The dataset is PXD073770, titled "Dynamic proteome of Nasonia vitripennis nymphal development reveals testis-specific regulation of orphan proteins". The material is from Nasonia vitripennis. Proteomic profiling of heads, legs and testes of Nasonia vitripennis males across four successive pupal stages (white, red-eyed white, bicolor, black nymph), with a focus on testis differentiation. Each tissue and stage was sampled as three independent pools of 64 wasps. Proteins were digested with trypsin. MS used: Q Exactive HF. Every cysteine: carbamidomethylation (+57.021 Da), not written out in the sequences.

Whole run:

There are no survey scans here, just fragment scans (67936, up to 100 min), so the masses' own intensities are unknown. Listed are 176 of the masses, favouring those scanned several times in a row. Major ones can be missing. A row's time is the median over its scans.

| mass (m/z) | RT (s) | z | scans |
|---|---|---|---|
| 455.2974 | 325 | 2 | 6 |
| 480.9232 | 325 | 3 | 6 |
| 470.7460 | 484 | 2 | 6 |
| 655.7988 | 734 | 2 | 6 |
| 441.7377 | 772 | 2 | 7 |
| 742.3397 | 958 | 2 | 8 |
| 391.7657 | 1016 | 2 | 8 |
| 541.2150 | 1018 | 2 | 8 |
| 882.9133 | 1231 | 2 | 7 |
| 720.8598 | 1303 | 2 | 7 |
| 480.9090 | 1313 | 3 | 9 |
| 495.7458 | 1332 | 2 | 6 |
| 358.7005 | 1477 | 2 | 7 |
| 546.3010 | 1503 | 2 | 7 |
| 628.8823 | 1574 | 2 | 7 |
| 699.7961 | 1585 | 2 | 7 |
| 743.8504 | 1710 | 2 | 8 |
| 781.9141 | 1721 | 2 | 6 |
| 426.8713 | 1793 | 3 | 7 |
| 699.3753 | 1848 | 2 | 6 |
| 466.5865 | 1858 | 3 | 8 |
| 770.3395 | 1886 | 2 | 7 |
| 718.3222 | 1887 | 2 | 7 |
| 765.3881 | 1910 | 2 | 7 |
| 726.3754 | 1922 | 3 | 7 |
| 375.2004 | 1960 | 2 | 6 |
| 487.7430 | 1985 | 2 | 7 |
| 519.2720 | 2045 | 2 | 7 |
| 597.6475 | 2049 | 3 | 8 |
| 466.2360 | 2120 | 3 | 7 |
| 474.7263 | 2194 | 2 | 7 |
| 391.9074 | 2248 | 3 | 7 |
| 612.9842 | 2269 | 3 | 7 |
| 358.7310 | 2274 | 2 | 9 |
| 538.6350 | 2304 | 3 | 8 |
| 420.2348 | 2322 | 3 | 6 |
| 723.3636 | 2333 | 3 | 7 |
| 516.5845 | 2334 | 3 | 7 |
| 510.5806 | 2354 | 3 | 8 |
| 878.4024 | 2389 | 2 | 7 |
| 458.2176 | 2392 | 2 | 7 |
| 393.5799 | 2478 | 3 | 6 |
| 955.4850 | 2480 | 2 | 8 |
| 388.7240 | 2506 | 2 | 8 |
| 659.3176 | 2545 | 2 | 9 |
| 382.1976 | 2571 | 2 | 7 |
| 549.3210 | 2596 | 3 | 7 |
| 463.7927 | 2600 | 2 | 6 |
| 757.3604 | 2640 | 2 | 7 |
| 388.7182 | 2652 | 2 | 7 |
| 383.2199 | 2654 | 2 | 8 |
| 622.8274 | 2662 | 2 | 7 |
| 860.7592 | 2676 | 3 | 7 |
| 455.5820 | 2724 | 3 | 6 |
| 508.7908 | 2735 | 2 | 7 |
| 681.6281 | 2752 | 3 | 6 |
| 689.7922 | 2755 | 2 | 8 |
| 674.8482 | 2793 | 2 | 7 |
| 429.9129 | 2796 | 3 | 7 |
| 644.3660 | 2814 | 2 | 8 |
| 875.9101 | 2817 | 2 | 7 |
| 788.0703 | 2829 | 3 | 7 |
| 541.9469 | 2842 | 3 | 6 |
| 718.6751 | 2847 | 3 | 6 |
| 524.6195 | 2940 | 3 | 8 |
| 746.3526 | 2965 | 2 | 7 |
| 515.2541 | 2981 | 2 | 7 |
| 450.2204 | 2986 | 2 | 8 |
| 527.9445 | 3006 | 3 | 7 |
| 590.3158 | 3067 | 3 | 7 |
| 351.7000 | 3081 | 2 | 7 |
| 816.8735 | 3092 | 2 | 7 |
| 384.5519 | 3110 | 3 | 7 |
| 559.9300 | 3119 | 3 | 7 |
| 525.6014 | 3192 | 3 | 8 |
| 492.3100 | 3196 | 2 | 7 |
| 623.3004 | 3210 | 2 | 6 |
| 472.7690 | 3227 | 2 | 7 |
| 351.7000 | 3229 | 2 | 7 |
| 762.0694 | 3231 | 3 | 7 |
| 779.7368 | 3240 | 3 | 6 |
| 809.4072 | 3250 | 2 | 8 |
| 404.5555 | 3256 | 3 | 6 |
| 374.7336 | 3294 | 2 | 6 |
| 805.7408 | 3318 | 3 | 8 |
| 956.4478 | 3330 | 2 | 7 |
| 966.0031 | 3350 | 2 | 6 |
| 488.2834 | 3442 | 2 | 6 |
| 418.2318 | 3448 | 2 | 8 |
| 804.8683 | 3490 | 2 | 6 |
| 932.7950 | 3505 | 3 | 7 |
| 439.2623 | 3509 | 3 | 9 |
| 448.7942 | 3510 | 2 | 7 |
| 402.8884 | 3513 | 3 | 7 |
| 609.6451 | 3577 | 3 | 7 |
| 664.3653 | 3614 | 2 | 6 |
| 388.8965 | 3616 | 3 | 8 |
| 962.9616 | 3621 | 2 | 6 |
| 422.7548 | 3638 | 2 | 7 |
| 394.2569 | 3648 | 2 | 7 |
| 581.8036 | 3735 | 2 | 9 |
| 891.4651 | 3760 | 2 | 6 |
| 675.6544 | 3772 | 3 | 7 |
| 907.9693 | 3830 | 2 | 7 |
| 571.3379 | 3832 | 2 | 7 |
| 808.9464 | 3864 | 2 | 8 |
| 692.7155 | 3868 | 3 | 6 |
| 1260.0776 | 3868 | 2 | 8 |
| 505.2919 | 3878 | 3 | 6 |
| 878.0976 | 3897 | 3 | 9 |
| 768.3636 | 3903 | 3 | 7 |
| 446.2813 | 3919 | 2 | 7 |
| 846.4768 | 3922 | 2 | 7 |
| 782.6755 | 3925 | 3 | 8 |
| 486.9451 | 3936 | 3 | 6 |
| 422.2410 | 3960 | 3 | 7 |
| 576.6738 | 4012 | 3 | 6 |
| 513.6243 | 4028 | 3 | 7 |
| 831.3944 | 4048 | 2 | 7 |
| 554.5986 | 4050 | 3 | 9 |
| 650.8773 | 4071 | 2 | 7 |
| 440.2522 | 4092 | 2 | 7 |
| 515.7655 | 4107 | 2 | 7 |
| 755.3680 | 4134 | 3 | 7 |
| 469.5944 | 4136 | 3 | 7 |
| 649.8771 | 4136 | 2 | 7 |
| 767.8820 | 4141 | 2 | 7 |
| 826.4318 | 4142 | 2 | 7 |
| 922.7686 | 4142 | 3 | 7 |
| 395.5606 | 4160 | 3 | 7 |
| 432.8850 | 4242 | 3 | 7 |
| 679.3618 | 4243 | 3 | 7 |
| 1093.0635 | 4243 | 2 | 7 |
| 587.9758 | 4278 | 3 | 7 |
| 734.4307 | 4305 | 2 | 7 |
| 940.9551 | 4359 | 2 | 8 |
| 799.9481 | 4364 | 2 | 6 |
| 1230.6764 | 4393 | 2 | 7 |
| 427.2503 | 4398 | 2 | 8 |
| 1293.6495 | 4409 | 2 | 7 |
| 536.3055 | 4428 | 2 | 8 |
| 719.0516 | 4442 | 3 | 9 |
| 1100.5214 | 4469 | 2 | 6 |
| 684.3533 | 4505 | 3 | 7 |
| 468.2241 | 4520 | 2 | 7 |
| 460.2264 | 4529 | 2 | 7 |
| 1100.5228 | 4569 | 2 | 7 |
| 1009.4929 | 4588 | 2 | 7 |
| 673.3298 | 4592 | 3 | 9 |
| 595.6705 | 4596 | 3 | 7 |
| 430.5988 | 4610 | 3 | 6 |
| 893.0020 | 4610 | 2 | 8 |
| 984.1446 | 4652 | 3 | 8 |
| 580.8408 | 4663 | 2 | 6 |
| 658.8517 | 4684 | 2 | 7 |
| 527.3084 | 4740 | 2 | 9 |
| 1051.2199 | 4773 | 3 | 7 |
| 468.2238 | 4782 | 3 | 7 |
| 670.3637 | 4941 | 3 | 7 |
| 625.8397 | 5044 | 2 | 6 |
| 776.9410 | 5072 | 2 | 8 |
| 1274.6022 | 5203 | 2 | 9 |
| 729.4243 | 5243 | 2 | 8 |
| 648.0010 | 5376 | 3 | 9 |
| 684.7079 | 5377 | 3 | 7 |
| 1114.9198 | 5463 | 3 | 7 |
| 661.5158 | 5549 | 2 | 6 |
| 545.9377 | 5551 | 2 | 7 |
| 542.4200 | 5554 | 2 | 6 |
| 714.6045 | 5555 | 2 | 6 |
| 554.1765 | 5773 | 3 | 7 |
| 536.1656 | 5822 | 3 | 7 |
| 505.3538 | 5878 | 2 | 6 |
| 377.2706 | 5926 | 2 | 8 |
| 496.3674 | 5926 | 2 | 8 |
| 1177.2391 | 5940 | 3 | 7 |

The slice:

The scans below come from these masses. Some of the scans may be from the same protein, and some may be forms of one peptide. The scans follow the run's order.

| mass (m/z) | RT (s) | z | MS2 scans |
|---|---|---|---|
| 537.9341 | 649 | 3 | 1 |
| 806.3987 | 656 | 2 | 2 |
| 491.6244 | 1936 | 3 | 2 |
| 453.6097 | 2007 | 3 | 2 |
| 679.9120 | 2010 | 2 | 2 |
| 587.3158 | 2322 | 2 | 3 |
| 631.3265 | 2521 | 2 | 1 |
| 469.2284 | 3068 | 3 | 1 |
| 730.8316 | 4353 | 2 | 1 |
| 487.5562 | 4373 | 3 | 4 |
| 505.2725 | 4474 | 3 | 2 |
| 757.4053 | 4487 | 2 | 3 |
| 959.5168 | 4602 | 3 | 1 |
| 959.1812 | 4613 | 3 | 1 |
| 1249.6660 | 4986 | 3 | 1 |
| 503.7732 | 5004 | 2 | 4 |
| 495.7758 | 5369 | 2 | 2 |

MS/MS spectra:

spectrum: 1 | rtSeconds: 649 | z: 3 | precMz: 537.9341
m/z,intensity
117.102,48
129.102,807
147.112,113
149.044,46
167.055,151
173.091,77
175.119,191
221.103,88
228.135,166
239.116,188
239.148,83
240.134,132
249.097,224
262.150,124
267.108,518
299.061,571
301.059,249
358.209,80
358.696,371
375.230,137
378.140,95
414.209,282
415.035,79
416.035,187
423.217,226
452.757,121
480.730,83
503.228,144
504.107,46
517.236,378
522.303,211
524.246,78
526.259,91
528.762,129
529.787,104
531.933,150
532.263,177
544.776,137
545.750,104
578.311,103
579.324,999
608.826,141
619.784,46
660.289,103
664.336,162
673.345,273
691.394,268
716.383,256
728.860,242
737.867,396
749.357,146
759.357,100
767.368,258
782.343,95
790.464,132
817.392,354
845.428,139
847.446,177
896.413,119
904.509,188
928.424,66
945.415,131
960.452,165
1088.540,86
Interpretation: HEEKKDEHGFISR
Confidence: 0.99
Fragment annotation:
y5 579.32
b2 267.11
y12^2 737.87
b8^2 517.24
y6^2 358.70
y7-H2O^2 414.21
y11^2 673.35
b6 767.37
y6 716.38
y12-H2O^2 728.86
y7^2 423.22
b2-H2O 249.10
y4 522.30
y1 175.12
a2 239.12
p-NH3^3 532.26
y8 960.45
y11-H2O^2 664.34
p-H2O^3 531.93
b6-H2O 749.36
y10^2 608.83
y7 845.43
y9^2 544.78
y3 375.23
y2 262.15
b7 896.41
b9^2 545.75
b3-H2O 378.14
y9 1088.54
y8^2 480.73
y3-NH3 358.21
b4 524.25
Apparently also in the isolation window: ATNVIKESSK/2 at m/z 538.80, with y1 147.11, b2 173.09, y5 578.31, y6 691.39, y7 790.46, y8 904.51

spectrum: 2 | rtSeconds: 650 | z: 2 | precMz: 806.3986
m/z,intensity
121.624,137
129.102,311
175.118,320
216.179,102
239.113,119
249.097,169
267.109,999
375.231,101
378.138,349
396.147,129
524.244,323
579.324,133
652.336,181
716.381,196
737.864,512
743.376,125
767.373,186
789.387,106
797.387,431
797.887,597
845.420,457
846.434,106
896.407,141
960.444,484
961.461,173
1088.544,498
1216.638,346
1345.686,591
Same neutral mass as scan 1, at another charge and at about the same time. Recurring here: scan 1's y1, y3, y5, y6, y7, y8, y9 and y12^2.
Interpretation: HEEKKDEHGFISR
Confidence: 0.99
Fragment annotation:
b2 267.11
p-NH3^2 797.89
y11 1345.69
y12^2 737.86
y9 1088.54
y8 960.44
y7 845.42
p-H2O^2 797.39
b3-H2O 378.14
y10 1216.64
b4 524.24
y1 175.12
y6 716.38
b6 767.37
b5 652.34
b2-H2O 249.10
b7 896.41
y5 579.32
b3 396.15
a2 239.11
y3 375.23

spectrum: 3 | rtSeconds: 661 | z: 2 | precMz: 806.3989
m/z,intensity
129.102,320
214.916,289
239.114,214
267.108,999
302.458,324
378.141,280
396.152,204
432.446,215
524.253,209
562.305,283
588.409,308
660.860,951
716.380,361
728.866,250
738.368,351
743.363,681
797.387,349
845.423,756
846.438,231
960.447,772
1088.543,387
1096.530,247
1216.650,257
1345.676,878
The same precursor as scan 2 and at about the same time. Recurring here: that scan's b3, b4, y6, y7, y8, y9, y10 and y11.
Interpretation: HEEKKDEHGFISR
Confidence: 0.99
Fragment annotation:
b2 267.11
y11 1345.68
y8 960.45
y7 845.42
y9 1088.54
y6 716.38
p-H2O^2 797.39
y5-NH3 562.31
b3-H2O 378.14
y10 1216.65
y12-H2O^2 728.87
a2 239.11
b4 524.25
b3 396.15

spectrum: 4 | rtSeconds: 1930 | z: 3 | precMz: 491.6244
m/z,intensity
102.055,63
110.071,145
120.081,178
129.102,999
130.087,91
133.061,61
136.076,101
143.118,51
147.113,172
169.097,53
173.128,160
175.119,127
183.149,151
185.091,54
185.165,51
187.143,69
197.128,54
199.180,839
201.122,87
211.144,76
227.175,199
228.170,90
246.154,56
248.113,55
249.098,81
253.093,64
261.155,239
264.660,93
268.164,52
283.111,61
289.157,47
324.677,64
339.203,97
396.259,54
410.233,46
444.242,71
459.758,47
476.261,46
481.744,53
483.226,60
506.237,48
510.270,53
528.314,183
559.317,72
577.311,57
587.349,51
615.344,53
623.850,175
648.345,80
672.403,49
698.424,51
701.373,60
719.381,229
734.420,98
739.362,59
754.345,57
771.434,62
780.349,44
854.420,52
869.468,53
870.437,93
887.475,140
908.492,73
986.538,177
Interpretation: IIPIQHTAAPAVKN
Confidence: 0.85
Alternative assignments: other, 0.15
Fragment annotation:
a2 199.18
y2 261.16
b2 227.18
y5 528.31
y12^2 623.85
immonium H 110.07
internal PIQ 339.20
y5^2 264.66
internal PIQHTA 648.35
y9 908.49
y8 771.43
y1 133.06
internal PIQHT 577.31
internal PAVK 396.26
y10-NH3^2 510.27
internal PAV 268.16
internal PIQH 476.26

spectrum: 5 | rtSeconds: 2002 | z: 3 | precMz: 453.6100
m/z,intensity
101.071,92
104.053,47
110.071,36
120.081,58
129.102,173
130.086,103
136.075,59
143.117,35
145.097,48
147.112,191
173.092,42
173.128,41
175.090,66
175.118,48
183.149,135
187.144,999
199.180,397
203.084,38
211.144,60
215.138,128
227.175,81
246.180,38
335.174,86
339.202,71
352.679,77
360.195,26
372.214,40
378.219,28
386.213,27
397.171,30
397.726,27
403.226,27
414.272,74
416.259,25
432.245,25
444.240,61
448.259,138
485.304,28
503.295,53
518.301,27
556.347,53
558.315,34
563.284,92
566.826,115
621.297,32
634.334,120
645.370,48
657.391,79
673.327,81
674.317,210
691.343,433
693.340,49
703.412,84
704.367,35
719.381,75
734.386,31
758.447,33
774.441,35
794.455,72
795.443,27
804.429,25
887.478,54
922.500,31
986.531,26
Compared with scan 4, this peptide measures about 114.04 Da lighter. Recurring here: scan 4's b2. Moved by the same mass, divided by the ion's charge: that scan's y2 to 147.11 (y1 here), y5 to 414.27 (y4 here), y8 to 657.39 (y7 here), y9 to 794.46 (y8 here), y12^2 to 566.83 (y11^2 here).
Interpretation: IIPIQHTAAPAVK
Confidence: 0.99
Fragment annotation:
a2 199.18
y1 147.11
y1-H2O 129.10
y11^2 566.83
y1-NH3 130.09
immonium Q 101.07
b2 227.18
y7 657.39
y4 414.27
y8 794.46
internal PIQ 339.20
y6 556.35
y2 246.18
immonium H 110.07
y11-NH3^2 558.32
y9 922.50
y5 485.30
y11^3 378.22
y8^2 397.73
y10^2 518.30
Apparently also in the isolation window: TIQDIGMK/2 at m/z 453.24, with b2 215.14, y3 335.17, y4 448.26, y5 563.28, y6 691.34, y7 804.43

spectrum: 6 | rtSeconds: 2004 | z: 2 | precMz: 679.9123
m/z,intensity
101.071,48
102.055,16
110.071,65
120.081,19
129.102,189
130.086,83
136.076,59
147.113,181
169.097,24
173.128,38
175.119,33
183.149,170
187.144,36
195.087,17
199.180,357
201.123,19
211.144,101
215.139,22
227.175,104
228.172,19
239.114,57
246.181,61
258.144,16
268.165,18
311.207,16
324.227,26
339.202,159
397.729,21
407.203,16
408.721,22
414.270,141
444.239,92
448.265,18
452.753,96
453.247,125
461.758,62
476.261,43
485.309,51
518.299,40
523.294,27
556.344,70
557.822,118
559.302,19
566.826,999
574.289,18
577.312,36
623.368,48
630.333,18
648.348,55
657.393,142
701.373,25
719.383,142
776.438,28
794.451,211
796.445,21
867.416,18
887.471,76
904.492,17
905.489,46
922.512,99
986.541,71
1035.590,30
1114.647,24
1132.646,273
The same neutral mass as scan 5, at another charge and at about the same time. The peaks in common include scan 5's y5, y6, y7, y8, y8^2, y9, y10^2 and y11^2.
Interpretation: IIPIQHTAAPAVK
Confidence: 0.99
Fragment annotation:
y11^2 566.83
a2 199.18
y11 1132.65
y8 794.45
y1-H2O 129.10
y1 147.11
internal IP-CO 183.15
internal PIQ 339.20
y7 657.39
y4 414.27
y9-NH3^2 453.25
y11-H2O^2 557.82
b2 227.18
internal IP 211.14
y9 922.51
y9-H2O^2 452.75
y1-NH3 130.09
y6 556.34
immonium H 110.07
y9^2 461.76
y2 246.18
internal HT 239.11
internal PIQHTA 648.35
y5 485.31
immonium Q 101.07
y12^2 623.37
y9-NH3 905.49
internal PIQH 476.26
y10^2 518.30
internal PIQHT 577.31
y10 1035.59
y8-H2O 776.44
b3 324.23
internal AP 169.10
y8^2 397.73
y2-H2O 228.17
internal PAV 268.17
y9-H2O 904.49

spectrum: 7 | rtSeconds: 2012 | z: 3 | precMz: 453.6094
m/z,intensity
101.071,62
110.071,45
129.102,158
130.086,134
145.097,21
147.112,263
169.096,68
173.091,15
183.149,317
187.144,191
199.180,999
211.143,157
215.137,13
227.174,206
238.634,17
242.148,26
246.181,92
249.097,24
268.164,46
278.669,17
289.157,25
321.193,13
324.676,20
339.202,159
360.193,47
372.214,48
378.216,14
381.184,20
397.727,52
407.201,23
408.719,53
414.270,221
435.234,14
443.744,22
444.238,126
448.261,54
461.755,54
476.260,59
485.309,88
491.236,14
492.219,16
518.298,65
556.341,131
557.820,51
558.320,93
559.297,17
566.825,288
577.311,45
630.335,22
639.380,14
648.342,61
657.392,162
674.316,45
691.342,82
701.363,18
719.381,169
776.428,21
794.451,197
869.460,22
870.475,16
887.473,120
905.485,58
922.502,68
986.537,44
Same precursor as scan 5 and at about the same time. Shared peaks include that scan's y5, y6, y7, y8, y8^2, y9, y10^2 and y11^2.
Interpretation: IIPIQHTAAPAVK
Confidence: 0.99
Fragment annotation:
a2 199.18
internal IP-CO 183.15
y11^2 566.83
y1 147.11
y4 414.27
b2 227.17
y8 794.45
y7 657.39
internal PIQ 339.20
y1-H2O 129.10
internal IP 211.14
y1-NH3 130.09
y6 556.34
y11-NH3^2 558.32
y2 246.18
y5 485.31
internal AP 169.10
y9 922.50
y10^2 518.30
immonium Q 101.07
internal PIQHTA 648.34
internal PIQH 476.26
y9-NH3 905.49
y9^2 461.76
y8^2 397.73
y11-H2O^2 557.82
internal PAV 268.16
immonium H 110.07
internal PIQHT 577.31
internal IQ 242.15
internal TA-CO 145.10
y8-H2O 776.43
internal HTAA 381.18
internal TA 173.09
y7-H2O 639.38

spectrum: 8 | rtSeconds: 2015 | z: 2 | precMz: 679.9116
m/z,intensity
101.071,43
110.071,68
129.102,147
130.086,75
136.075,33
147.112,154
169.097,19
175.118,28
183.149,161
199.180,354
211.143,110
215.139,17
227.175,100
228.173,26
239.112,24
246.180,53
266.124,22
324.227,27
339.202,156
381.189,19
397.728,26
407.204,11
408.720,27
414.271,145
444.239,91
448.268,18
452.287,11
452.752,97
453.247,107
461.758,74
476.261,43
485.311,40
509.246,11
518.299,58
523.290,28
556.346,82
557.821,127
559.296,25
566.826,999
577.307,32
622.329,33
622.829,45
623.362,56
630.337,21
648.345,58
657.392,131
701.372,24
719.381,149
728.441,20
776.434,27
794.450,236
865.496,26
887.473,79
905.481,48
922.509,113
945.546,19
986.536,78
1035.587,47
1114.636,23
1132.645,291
The same neutral mass as scan 5, at another charge and at about the same time. Shared peaks include scan 5's y5, y6, y7, y8, y8^2, y9, y10^2 and y11^2.
Interpretation: IIPIQHTAAPAVK
Confidence: 0.99
Fragment annotation:
y11^2 566.83
a2 199.18
y11 1132.65
y8 794.45
internal IP-CO 183.15
internal PIQ 339.20
y1 147.11
y1-H2O 129.10
y4 414.27
y7 657.39
y11-H2O^2 557.82
y9 922.51
internal IP 211.14
y9-NH3^2 453.25
b2 227.18
y9-H2O^2 452.75
y6 556.35
y1-NH3 130.09
y9^2 461.76
immonium H 110.07
internal PIQHTA 648.35
y10^2 518.30
y12^2 623.36
y2 246.18
y9-NH3 905.48
y10 1035.59
internal PIQH 476.26
immonium Q 101.07
y5 485.31
internal PIQHT 577.31
b3 324.23
y8-H2O 776.43
y8^2 397.73
internal HT 239.11
y11-H2O 1114.64
internal QH 266.12
b9 945.55
internal HTAA 381.19
internal AP 169.10
internal IPIQ 452.29

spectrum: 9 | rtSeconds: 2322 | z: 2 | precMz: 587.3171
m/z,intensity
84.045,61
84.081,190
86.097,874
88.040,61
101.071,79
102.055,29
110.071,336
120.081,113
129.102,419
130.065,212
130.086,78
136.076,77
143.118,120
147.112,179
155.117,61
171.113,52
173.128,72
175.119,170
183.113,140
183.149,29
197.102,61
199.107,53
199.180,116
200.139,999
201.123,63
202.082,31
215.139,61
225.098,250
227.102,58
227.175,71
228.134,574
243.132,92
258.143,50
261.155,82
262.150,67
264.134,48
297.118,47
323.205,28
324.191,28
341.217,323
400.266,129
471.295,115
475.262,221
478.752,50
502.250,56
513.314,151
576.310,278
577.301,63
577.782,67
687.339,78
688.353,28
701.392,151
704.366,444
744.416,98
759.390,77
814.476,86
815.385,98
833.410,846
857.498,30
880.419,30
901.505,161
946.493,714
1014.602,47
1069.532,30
Interpretation: NLLEQTGGVSR
Confidence: 0.99
Fragment annotation:
a2 200.14
immonium L/I 86.10
y8 833.41
y9 946.49
b2 228.13
y7 704.37
b3 341.22
y6 576.31
y5 475.26
y1 175.12
internal LL-CO 199.18
internal LE 243.13
immonium Q 101.07
y7-NH3 687.34
internal LL 227.18
y2 262.15
immonium E-H2O 84.05
internal LE-CO 215.14
immonium E 102.06
b3-H2O 323.21
b3-NH3 324.19
Apparently also in the isolation window: KIVSSTGALSLDSVPKR/3 at m/z 586.68, with y3 400.27, y6 701.39, y7 814.48, y8 901.51

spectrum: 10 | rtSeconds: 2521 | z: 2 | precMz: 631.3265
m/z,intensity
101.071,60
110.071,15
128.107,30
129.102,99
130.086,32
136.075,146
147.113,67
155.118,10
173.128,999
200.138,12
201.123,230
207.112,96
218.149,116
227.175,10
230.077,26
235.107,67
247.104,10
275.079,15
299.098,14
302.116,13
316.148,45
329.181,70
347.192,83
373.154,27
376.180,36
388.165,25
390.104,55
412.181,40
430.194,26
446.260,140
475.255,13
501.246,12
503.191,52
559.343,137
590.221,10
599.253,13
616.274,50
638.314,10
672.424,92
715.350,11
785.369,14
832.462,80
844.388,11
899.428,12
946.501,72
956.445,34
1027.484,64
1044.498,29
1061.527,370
Interpretation: TVDNCIIVEAK
Confidence: 0.99
Fragment annotation:
a2 173.13
y9 1061.53
b2 201.12
y4 446.26
y5 559.34
y2 218.15
y1-H2O 129.10
y6 672.42
y3 347.19
y7 832.46
y8 946.50
y3-H2O 329.18
y1 147.11
internal DNC 390.10
internal DNCI 503.19
b3 316.15
b4-H2O 412.18
y1-NH3 130.09
b9 1044.50
b4 430.19
internal DN 230.08
internal NCI 388.17
internal NC 275.08
internal NCII 501.25
y2-H2O 200.14
b5 590.22
internal II 227.18

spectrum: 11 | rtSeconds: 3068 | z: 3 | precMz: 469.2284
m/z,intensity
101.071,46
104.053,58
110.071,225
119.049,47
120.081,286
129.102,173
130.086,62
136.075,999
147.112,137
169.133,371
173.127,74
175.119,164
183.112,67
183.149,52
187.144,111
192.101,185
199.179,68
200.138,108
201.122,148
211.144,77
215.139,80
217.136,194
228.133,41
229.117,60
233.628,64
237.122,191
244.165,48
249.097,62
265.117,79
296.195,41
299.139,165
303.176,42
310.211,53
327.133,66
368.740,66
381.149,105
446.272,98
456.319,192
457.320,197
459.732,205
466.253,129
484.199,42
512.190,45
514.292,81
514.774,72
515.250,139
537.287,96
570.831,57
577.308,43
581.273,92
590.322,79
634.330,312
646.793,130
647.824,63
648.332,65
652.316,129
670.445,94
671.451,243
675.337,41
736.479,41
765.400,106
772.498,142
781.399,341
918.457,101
Interpretation: LMDQHFGMGLTR
Confidence: 0.99
Fragment annotation:
y7 781.40
y6 634.33
immonium F 120.08
immonium H 110.07
y8^2 459.73
a2 217.14
y1 175.12
y9-NH3^2 515.25
y11^2 646.79
internal DQH 381.15
y8 918.46
y4 446.27
y10^2 581.27
immonium M 104.05
immonium Q 101.07
internal MDQH 512.19
y5 577.31
Apparently also in the isolation window: YYVTIIDAPGHR/3 at m/z 468.91, with b2 327.13, y4 466.25, y5 537.29, y6 652.32, y7 765.40

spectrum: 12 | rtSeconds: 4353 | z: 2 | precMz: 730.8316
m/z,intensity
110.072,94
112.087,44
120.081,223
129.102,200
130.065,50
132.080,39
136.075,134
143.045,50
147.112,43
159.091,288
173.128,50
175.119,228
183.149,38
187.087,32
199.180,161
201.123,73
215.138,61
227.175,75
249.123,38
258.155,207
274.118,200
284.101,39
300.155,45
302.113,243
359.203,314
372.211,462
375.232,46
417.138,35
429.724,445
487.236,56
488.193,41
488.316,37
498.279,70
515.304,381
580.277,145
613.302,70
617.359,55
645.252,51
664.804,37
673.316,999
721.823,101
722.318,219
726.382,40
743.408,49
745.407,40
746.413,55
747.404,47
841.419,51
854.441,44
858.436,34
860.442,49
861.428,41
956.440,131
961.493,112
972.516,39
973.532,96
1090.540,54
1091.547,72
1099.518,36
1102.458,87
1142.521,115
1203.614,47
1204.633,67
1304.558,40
Interpretation: DWWDDLDRPSR
Confidence: 0.99
Fragment annotation:
y10^2 673.32
y6^2 372.21
y7^2 429.72
y4 515.30
y3 359.20
immonium W 159.09
b2 302.11
y1 175.12
p-NH3^2 722.32
a2 274.12
y9^2 580.28
y8-NH3 956.44
y9-NH3 1142.52
p-H2O^2 721.82
b8 1102.46
y5-NH3 613.30
y4-NH3 498.28
y8^2 487.24
y7-NH3 841.42
y6 743.41
immonium R-NH3 112.09
b3 488.19
y6-NH3 726.38
b2-H2O 284.10
y10-NH3^2 664.80
internal WDD 417.14
y7 858.44
Apparently also in the isolation window: LLSLTDKNVLETNEELSIR/3 at m/z 729.73, with b2 227.18, y3 375.23, y4 488.32, y5 617.36, y7 860.44, y8 961.49, y9 1090.54, y10 1203.61

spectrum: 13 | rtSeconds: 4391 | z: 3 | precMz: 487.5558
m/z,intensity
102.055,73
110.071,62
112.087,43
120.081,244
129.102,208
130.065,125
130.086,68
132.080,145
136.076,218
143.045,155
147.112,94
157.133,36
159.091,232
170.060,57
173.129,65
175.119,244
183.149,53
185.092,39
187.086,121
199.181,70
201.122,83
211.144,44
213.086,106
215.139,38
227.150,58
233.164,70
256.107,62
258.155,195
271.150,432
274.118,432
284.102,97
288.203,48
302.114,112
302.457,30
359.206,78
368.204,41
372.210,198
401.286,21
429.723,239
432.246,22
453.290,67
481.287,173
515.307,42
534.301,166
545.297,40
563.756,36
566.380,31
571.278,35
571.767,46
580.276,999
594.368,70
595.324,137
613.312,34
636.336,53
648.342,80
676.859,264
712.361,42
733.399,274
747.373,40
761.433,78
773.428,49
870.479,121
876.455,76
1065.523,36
Same neutral mass as scan 12, at another charge. Recurring here: scan 12's b2, y1, y3, y4, y6^2, y7^2 and y9^2.
Interpretation: DWWDDLDRPSR
Confidence: 0.99
Fragment annotation:
y9^2 580.28
a2 274.12
y1 175.12
y7^2 429.72
immonium W 159.09
y6^2 372.21
y4^2 258.16
b2 302.11
b2-H2O 284.10
y3 359.21
y9-NH3^2 571.77
immonium R-NH3 112.09
y4 515.31

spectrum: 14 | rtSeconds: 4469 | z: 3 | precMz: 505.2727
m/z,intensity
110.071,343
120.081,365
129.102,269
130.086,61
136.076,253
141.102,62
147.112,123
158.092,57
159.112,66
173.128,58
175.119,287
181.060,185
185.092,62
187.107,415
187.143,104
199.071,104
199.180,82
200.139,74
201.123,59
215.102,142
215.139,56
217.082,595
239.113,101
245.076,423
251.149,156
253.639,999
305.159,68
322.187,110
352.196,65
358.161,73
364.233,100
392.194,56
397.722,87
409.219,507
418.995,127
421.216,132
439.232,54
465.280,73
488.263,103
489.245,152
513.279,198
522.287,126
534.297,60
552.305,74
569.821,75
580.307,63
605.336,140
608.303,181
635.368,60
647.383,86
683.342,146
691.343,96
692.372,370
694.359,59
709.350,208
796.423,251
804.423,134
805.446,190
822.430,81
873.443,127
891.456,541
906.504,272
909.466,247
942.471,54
Interpretation: DELLHTLSVPSFR
Confidence: 0.99
Fragment annotation:
y4^2 253.64
a2 217.08
b8-H2O 891.46
y3 409.22
b2 245.08
internal SV 187.11
y6 692.37
immonium F 120.08
immonium H 110.07
y1 175.12
y8 906.50
b8 909.47
b6 709.35
y9-H2O^2 513.28
b5 608.30
internal LH 251.15
y4-NH3 489.25
y5 605.34
b7-H2O 804.42
y9^2 522.29
y2 322.19
internal TL-CO 187.14
y4-H2O 488.26
internal HT 239.11
internal LLH 364.23
b6-H2O 691.34
b7 822.43
y10-H2O^2 569.82
b3 358.16
internal LLHT 465.28
y2-NH3 305.16
internal SV-CO 159.11
internal LHT 352.20
a5 580.31
internal PS 185.09
y11^2 635.37
internal LS 201.12
internal LS-CO 173.13
y1-NH3 158.09
internal TL 215.14
y3-NH3 392.19
internal HTLS 439.23

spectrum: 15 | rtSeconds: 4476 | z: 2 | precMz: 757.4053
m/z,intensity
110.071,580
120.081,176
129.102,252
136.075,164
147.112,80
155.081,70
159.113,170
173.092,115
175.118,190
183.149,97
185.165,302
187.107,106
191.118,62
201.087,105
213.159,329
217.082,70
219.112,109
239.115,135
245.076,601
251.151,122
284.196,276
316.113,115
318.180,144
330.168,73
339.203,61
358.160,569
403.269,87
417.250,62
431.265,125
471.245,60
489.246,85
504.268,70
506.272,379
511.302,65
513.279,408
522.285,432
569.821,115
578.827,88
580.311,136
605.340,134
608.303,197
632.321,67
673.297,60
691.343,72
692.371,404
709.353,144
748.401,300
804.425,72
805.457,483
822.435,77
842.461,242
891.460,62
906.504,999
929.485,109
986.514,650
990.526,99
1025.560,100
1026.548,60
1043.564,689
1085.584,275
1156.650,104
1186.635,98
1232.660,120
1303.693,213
Same neutral mass as scan 14, in a different charge state and at about the same time. Shared peaks include that scan's b5, b6, b7, y1, y5, y6, y8 and y9^2.
Interpretation: DELLHTLSVPSFR
Confidence: 0.99
Fragment annotation:
y8 906.50
y9 1043.56
b2 245.08
immonium H 110.07
b3 358.16
y7 805.46
y9^2 522.29
y9-H2O^2 513.28
y6 692.37
y4 506.27
p-H2O^2 748.40
b5 608.30
y1 175.12
immonium F 120.08
internal SV-CO 159.11
b6 709.35
a5 580.31
internal HT 239.12
y5 605.34
internal LH 251.15
y10-H2O^2 569.82
internal SV 187.11
y10 1156.65
y9-H2O 1025.56
b9-H2O 990.53
y10^2 578.83
y4-NH3 489.25
b7 822.44
a3 330.17
b7-H2O 804.43
b6-H2O 691.34
a2 217.08
b8-H2O 891.46
b4 471.25

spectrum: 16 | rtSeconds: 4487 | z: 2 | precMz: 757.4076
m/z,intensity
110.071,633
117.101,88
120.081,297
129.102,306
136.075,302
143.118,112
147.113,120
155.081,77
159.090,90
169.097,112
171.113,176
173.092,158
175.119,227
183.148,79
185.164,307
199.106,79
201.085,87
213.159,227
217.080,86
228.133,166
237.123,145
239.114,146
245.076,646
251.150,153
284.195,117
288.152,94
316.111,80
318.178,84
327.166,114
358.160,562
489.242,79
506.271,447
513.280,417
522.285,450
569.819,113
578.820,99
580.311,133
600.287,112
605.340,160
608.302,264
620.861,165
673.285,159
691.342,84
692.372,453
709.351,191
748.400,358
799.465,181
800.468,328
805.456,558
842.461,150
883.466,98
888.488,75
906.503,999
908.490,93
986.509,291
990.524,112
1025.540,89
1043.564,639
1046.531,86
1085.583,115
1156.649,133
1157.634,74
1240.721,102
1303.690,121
The same neutral mass as scan 14, in a different charge state and at about the same time. The peaks in common include scan 14's b3, b5, b6, y1, y5, y6, y8 and y9^2.
Interpretation: DELLHTLSVPSFR
Confidence: 0.99
Fragment annotation:
y8 906.50
b2 245.08
y9 1043.56
immonium H 110.07
b3 358.16
y7 805.46
y6 692.37
y9^2 522.29
y4 506.27
y9-H2O^2 513.28
p-H2O^2 748.40
immonium F 120.08
b5 608.30
y1 175.12
b6 709.35
y5 605.34
internal LH 251.15
internal HT 239.11
y10 1156.65
a5 580.31
y10-H2O^2 569.82
b9-H2O 990.52
a2 217.08
b6-H2O 691.34
y4-NH3 489.24
y8-H2O 888.49

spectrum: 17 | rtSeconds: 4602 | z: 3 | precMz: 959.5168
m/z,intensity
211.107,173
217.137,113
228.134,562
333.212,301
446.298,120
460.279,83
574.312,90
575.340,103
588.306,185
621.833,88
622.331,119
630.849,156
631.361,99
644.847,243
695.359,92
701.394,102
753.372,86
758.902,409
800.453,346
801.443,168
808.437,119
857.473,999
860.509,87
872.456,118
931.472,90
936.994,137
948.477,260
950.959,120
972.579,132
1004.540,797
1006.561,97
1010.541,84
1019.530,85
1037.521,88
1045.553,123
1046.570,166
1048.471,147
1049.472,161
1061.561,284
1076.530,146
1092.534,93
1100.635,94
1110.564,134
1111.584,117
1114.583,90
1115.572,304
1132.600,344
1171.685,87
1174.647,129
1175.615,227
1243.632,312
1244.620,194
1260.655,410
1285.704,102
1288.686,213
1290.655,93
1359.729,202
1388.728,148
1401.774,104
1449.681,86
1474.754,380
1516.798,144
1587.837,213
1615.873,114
Interpretation: VQSDKDKFQVIIDVQQFGPQEISVK at M+1
Confidence: 0.99
Fragment annotation:
y8 857.47
y9 1004.54
b2 228.13
y11 1260.66
b13^2 758.90
y13 1474.75
y7 800.45
y10 1132.60
y11-NH3 1243.63
y10-NH3 1115.57
y3 333.21
b8 948.48
b11^2 644.85
b10 1175.62
b11 1288.69
y14 1587.84
y12 1359.73
b10^2 588.31
b2-NH3 211.11
y24^2 1388.73
b9 1076.53
b13 1516.80
y4 446.30
y11-H2O^2 13C 622.33
b14^2 808.44
b14 1615.87
b12 1401.77
y5 575.34
b12^2 701.39
y10-H2O 1114.58
y11-H2O^2 621.83

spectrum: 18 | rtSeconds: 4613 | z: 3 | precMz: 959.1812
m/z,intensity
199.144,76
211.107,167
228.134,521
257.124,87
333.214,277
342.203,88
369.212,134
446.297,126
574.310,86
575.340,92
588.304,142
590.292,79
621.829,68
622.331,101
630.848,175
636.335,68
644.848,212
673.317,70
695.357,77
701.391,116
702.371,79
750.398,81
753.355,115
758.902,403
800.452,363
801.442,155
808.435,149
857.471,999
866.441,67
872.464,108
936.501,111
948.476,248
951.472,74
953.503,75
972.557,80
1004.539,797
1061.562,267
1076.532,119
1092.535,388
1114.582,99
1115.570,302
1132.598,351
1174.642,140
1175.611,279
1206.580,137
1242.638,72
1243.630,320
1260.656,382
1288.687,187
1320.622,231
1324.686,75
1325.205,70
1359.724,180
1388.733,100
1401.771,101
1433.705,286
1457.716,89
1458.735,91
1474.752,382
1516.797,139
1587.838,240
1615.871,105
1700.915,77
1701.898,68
Interpretation: VQSDKDKFQVIIDVQQFGPQEISVK
Confidence: 0.99
Fragment annotation:
y8 857.47
y9 1004.54
b2 228.13
b13^2 758.90
y11 1260.66
y13 1474.75
y7 800.45
y10 1132.60
y11-NH3 1243.63
y10-NH3 1115.57
b10 1175.61
y3 333.21
b8 948.48
y14 1587.84
b11^2 644.85
b11 1288.69
y12 1359.72
b2-NH3 211.11
b14^2 808.44
b10^2 588.30
b13 1516.80
y4 446.30
b9 1076.53
b12^2 701.39
b16^2 936.50
b15^2 872.46
b14 1615.87
y11-H2O^2 13C 622.33
b12 1401.77
y24^2 1388.73
y10-H2O 1114.58
y5 575.34
y13-NH3 1457.72
internal IID 342.20
internal QQ 257.12
b13-NH3^2 750.40
y15 1700.92
y23^2 1324.69
p-NH3^3 953.50
y11-H2O 1242.64
b6 673.32
y11-H2O^2 621.83
b11-NH3^2 636.34

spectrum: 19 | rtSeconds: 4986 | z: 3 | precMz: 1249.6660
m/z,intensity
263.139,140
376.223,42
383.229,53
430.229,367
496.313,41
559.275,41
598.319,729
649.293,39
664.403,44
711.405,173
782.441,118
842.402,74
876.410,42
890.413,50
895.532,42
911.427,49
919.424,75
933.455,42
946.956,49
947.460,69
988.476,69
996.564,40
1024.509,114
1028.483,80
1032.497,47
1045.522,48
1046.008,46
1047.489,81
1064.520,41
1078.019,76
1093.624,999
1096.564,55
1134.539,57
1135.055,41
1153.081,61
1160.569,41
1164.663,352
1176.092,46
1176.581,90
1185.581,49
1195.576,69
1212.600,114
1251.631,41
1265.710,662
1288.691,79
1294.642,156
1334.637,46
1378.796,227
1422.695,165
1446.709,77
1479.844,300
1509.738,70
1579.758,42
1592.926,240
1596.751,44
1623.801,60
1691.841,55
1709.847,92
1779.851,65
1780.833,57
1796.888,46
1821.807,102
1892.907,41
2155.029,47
Interpretation: YVLPEGHDIGNVQSSLSSDGVLTITAPTLALPAPGEK
Confidence: 0.90
Fragment annotation:
y11 1093.62
y6 598.32
y13 1265.71
y4 430.23
y12 1164.66
y15 1479.84
y16 1592.93
y14 1378.80
y7 711.41
b13 1422.70
b12 1294.64
b2 263.14
y8 782.44
b9 1024.51
b16 1709.85
b23-NH3^2 1176.58
b20^2 1028.48
b21^2 1078.02
b14 1509.74
b11 1195.58
b17-NH3 1779.85
b16-H2O 1691.84
internal ITAP 383.23
b8 911.43
b21 2155.03
b17 1796.89
b15 1596.75
b3 376.22
y9 895.53
b18-H2O^2 933.46
internal PTLAL 496.31
y10 996.56
internal PEGHDI 649.29

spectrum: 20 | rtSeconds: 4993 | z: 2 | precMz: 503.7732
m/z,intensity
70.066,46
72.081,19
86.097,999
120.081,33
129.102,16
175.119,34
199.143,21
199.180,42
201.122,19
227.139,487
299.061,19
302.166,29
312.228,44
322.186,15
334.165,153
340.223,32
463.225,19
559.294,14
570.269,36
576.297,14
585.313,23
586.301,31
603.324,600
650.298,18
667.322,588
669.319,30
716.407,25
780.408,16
Interpretation: (+42.01)-ALIPTM(+15.99)FR
Confidence: 0.99
Fragment annotation:
immonium L/I 86.10
y5-CH4SO 603.32
y5 667.32
b2 227.14
y5^2 334.17
immonium P 70.07
a3 312.23
y4 570.27
y1 175.12
immonium F 120.08
b3 340.22
y5-CH4SO^2 302.17
y6-CH4SO 716.41
a2 199.14
y5-NH3 650.30
y6 780.41
y2 322.19

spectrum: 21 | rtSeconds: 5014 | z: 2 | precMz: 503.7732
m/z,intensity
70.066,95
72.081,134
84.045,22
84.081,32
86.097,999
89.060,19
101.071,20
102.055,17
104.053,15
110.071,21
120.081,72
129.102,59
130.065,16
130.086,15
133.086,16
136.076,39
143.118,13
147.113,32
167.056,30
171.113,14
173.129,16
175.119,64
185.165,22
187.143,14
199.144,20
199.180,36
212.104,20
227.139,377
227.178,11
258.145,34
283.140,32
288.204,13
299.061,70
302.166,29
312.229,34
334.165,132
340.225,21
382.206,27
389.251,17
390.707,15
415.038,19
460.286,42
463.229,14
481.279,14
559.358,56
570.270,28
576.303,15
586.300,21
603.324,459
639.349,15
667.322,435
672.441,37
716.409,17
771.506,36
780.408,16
Same precursor as scan 20 and at about the same time. The peaks in common include that scan's b2, b3, y1, y4, y5, y5^2 and y6.
Interpretation: (+42.01)-ALIPTM(+15.99)FR
Confidence: 0.99
Fragment annotation:
immonium L/I 86.10
y5-CH4SO 603.32
y5 667.32
b2 227.14
y5^2 334.17
immonium P 70.07
immonium F 120.08
y1 175.12
a3 312.23
y5-CH4SO^2 302.17
y4 570.27
b3 340.23
a2 199.14
y6-CH4SO 716.41
y6 780.41
immonium M 104.05
y6^2 390.71

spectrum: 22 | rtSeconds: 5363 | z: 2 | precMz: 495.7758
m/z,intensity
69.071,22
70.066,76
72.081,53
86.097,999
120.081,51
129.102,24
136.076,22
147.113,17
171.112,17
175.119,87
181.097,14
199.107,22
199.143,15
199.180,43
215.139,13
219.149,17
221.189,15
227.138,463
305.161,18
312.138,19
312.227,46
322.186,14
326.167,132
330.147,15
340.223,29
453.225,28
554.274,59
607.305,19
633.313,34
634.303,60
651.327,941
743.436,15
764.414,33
Compared with scan 20, this peptide measures about 15.99 Da lighter. The peaks in common include scan 20's b2, b3, y1 and y2. Moved by the same mass, divided by the ion's charge: that scan's y4 to 554.27, y5 to 651.33, y5^2 to 326.17, y6 to 764.41.
Interpretation: (+42.01)-ALIPTMFR
Confidence: 0.99
Fragment annotation:
immonium L/I 86.10
y5 651.33
b2 227.14
y5^2 326.17
y1 175.12
immonium P 70.07
y5-NH3 634.30
y4 554.27
immonium F 120.08
a3 312.23
y5-H2O 633.31
y6 764.41
b3 340.22
y3 453.23
internal PT 199.11
internal PTM-H2O 312.14
y2-NH3 305.16
internal PT-CO 171.11
internal PTM 330.15
a2 199.14
internal PT-H2O 181.10
y2 322.19

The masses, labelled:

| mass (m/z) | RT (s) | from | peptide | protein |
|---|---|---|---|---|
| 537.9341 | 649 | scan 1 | HEEKKDEHGFISR | SHSP domain-containing protein (A0A7M7QS06) |
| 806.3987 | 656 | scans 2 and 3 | HEEKKDEHGFISR | SHSP domain-containing protein (A0A7M7QS06) |
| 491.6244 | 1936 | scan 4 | IIPIQHTAAPAVKN | SHSP domain-containing protein (A0A7M7QS06) |
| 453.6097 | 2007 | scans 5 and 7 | IIPIQHTAAPAVK | SHSP domain-containing protein (A0A7M7QS06) |
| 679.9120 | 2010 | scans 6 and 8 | IIPIQHTAAPAVK | SHSP domain-containing protein (A0A7M7QS06) |
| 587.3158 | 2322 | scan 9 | NLLEQTGGVSR | SHSP domain-containing protein (A0A7M7QS06) |
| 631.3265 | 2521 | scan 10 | TVDNCIIVEAK | SHSP domain-containing protein (A0A7M7QS06) |
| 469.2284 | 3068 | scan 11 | LMDQHFGMGLTR | SHSP domain-containing protein (A0A7M7QS06) |
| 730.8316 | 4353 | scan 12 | DWWDDLDRPSR | SHSP domain-containing protein (A0A7M7QS06) |
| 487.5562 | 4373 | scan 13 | DWWDDLDRPSR | SHSP domain-containing protein (A0A7M7QS06) |
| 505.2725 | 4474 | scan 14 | DELLHTLSVPSFR | SHSP domain-containing protein (A0A7M7QS06) |
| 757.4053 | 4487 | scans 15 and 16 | DELLHTLSVPSFR | SHSP domain-containing protein (A0A7M7QS06) |
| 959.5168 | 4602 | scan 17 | VQSDKDKFQVIIDVQQFGPQEISVK at M+1 | SHSP domain-containing protein (A0A7M7QS06) |
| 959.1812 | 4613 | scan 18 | VQSDKDKFQVIIDVQQFGPQEISVK | SHSP domain-containing protein (A0A7M7QS06) |
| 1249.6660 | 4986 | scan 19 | YVLPEGHDIGNVQSSLSSDGVLTITAPTLALPAPGEK | SHSP domain-containing protein (A0A7M7QS06) |
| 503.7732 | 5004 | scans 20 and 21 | (+42.01)-ALIPTM(+15.99)FR | SHSP domain-containing protein (A0A7M7QS06) |
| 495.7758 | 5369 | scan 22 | (+42.01)-ALIPTMFR | SHSP domain-containing protein (A0A7M7QS06) |

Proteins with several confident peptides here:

- Scans 1, 2, 3, 4, 5, 6, 7, 8, 9, 10, 11, 12, 13, 14, 15, 16, 17, 18, 19, 20, 21 and 22: 11 peptides of SHSP domain-containing protein (100114572, A0A7M7QS06). These scans cover residues 2-45, 53-112 and 118-168 of its 169 residues.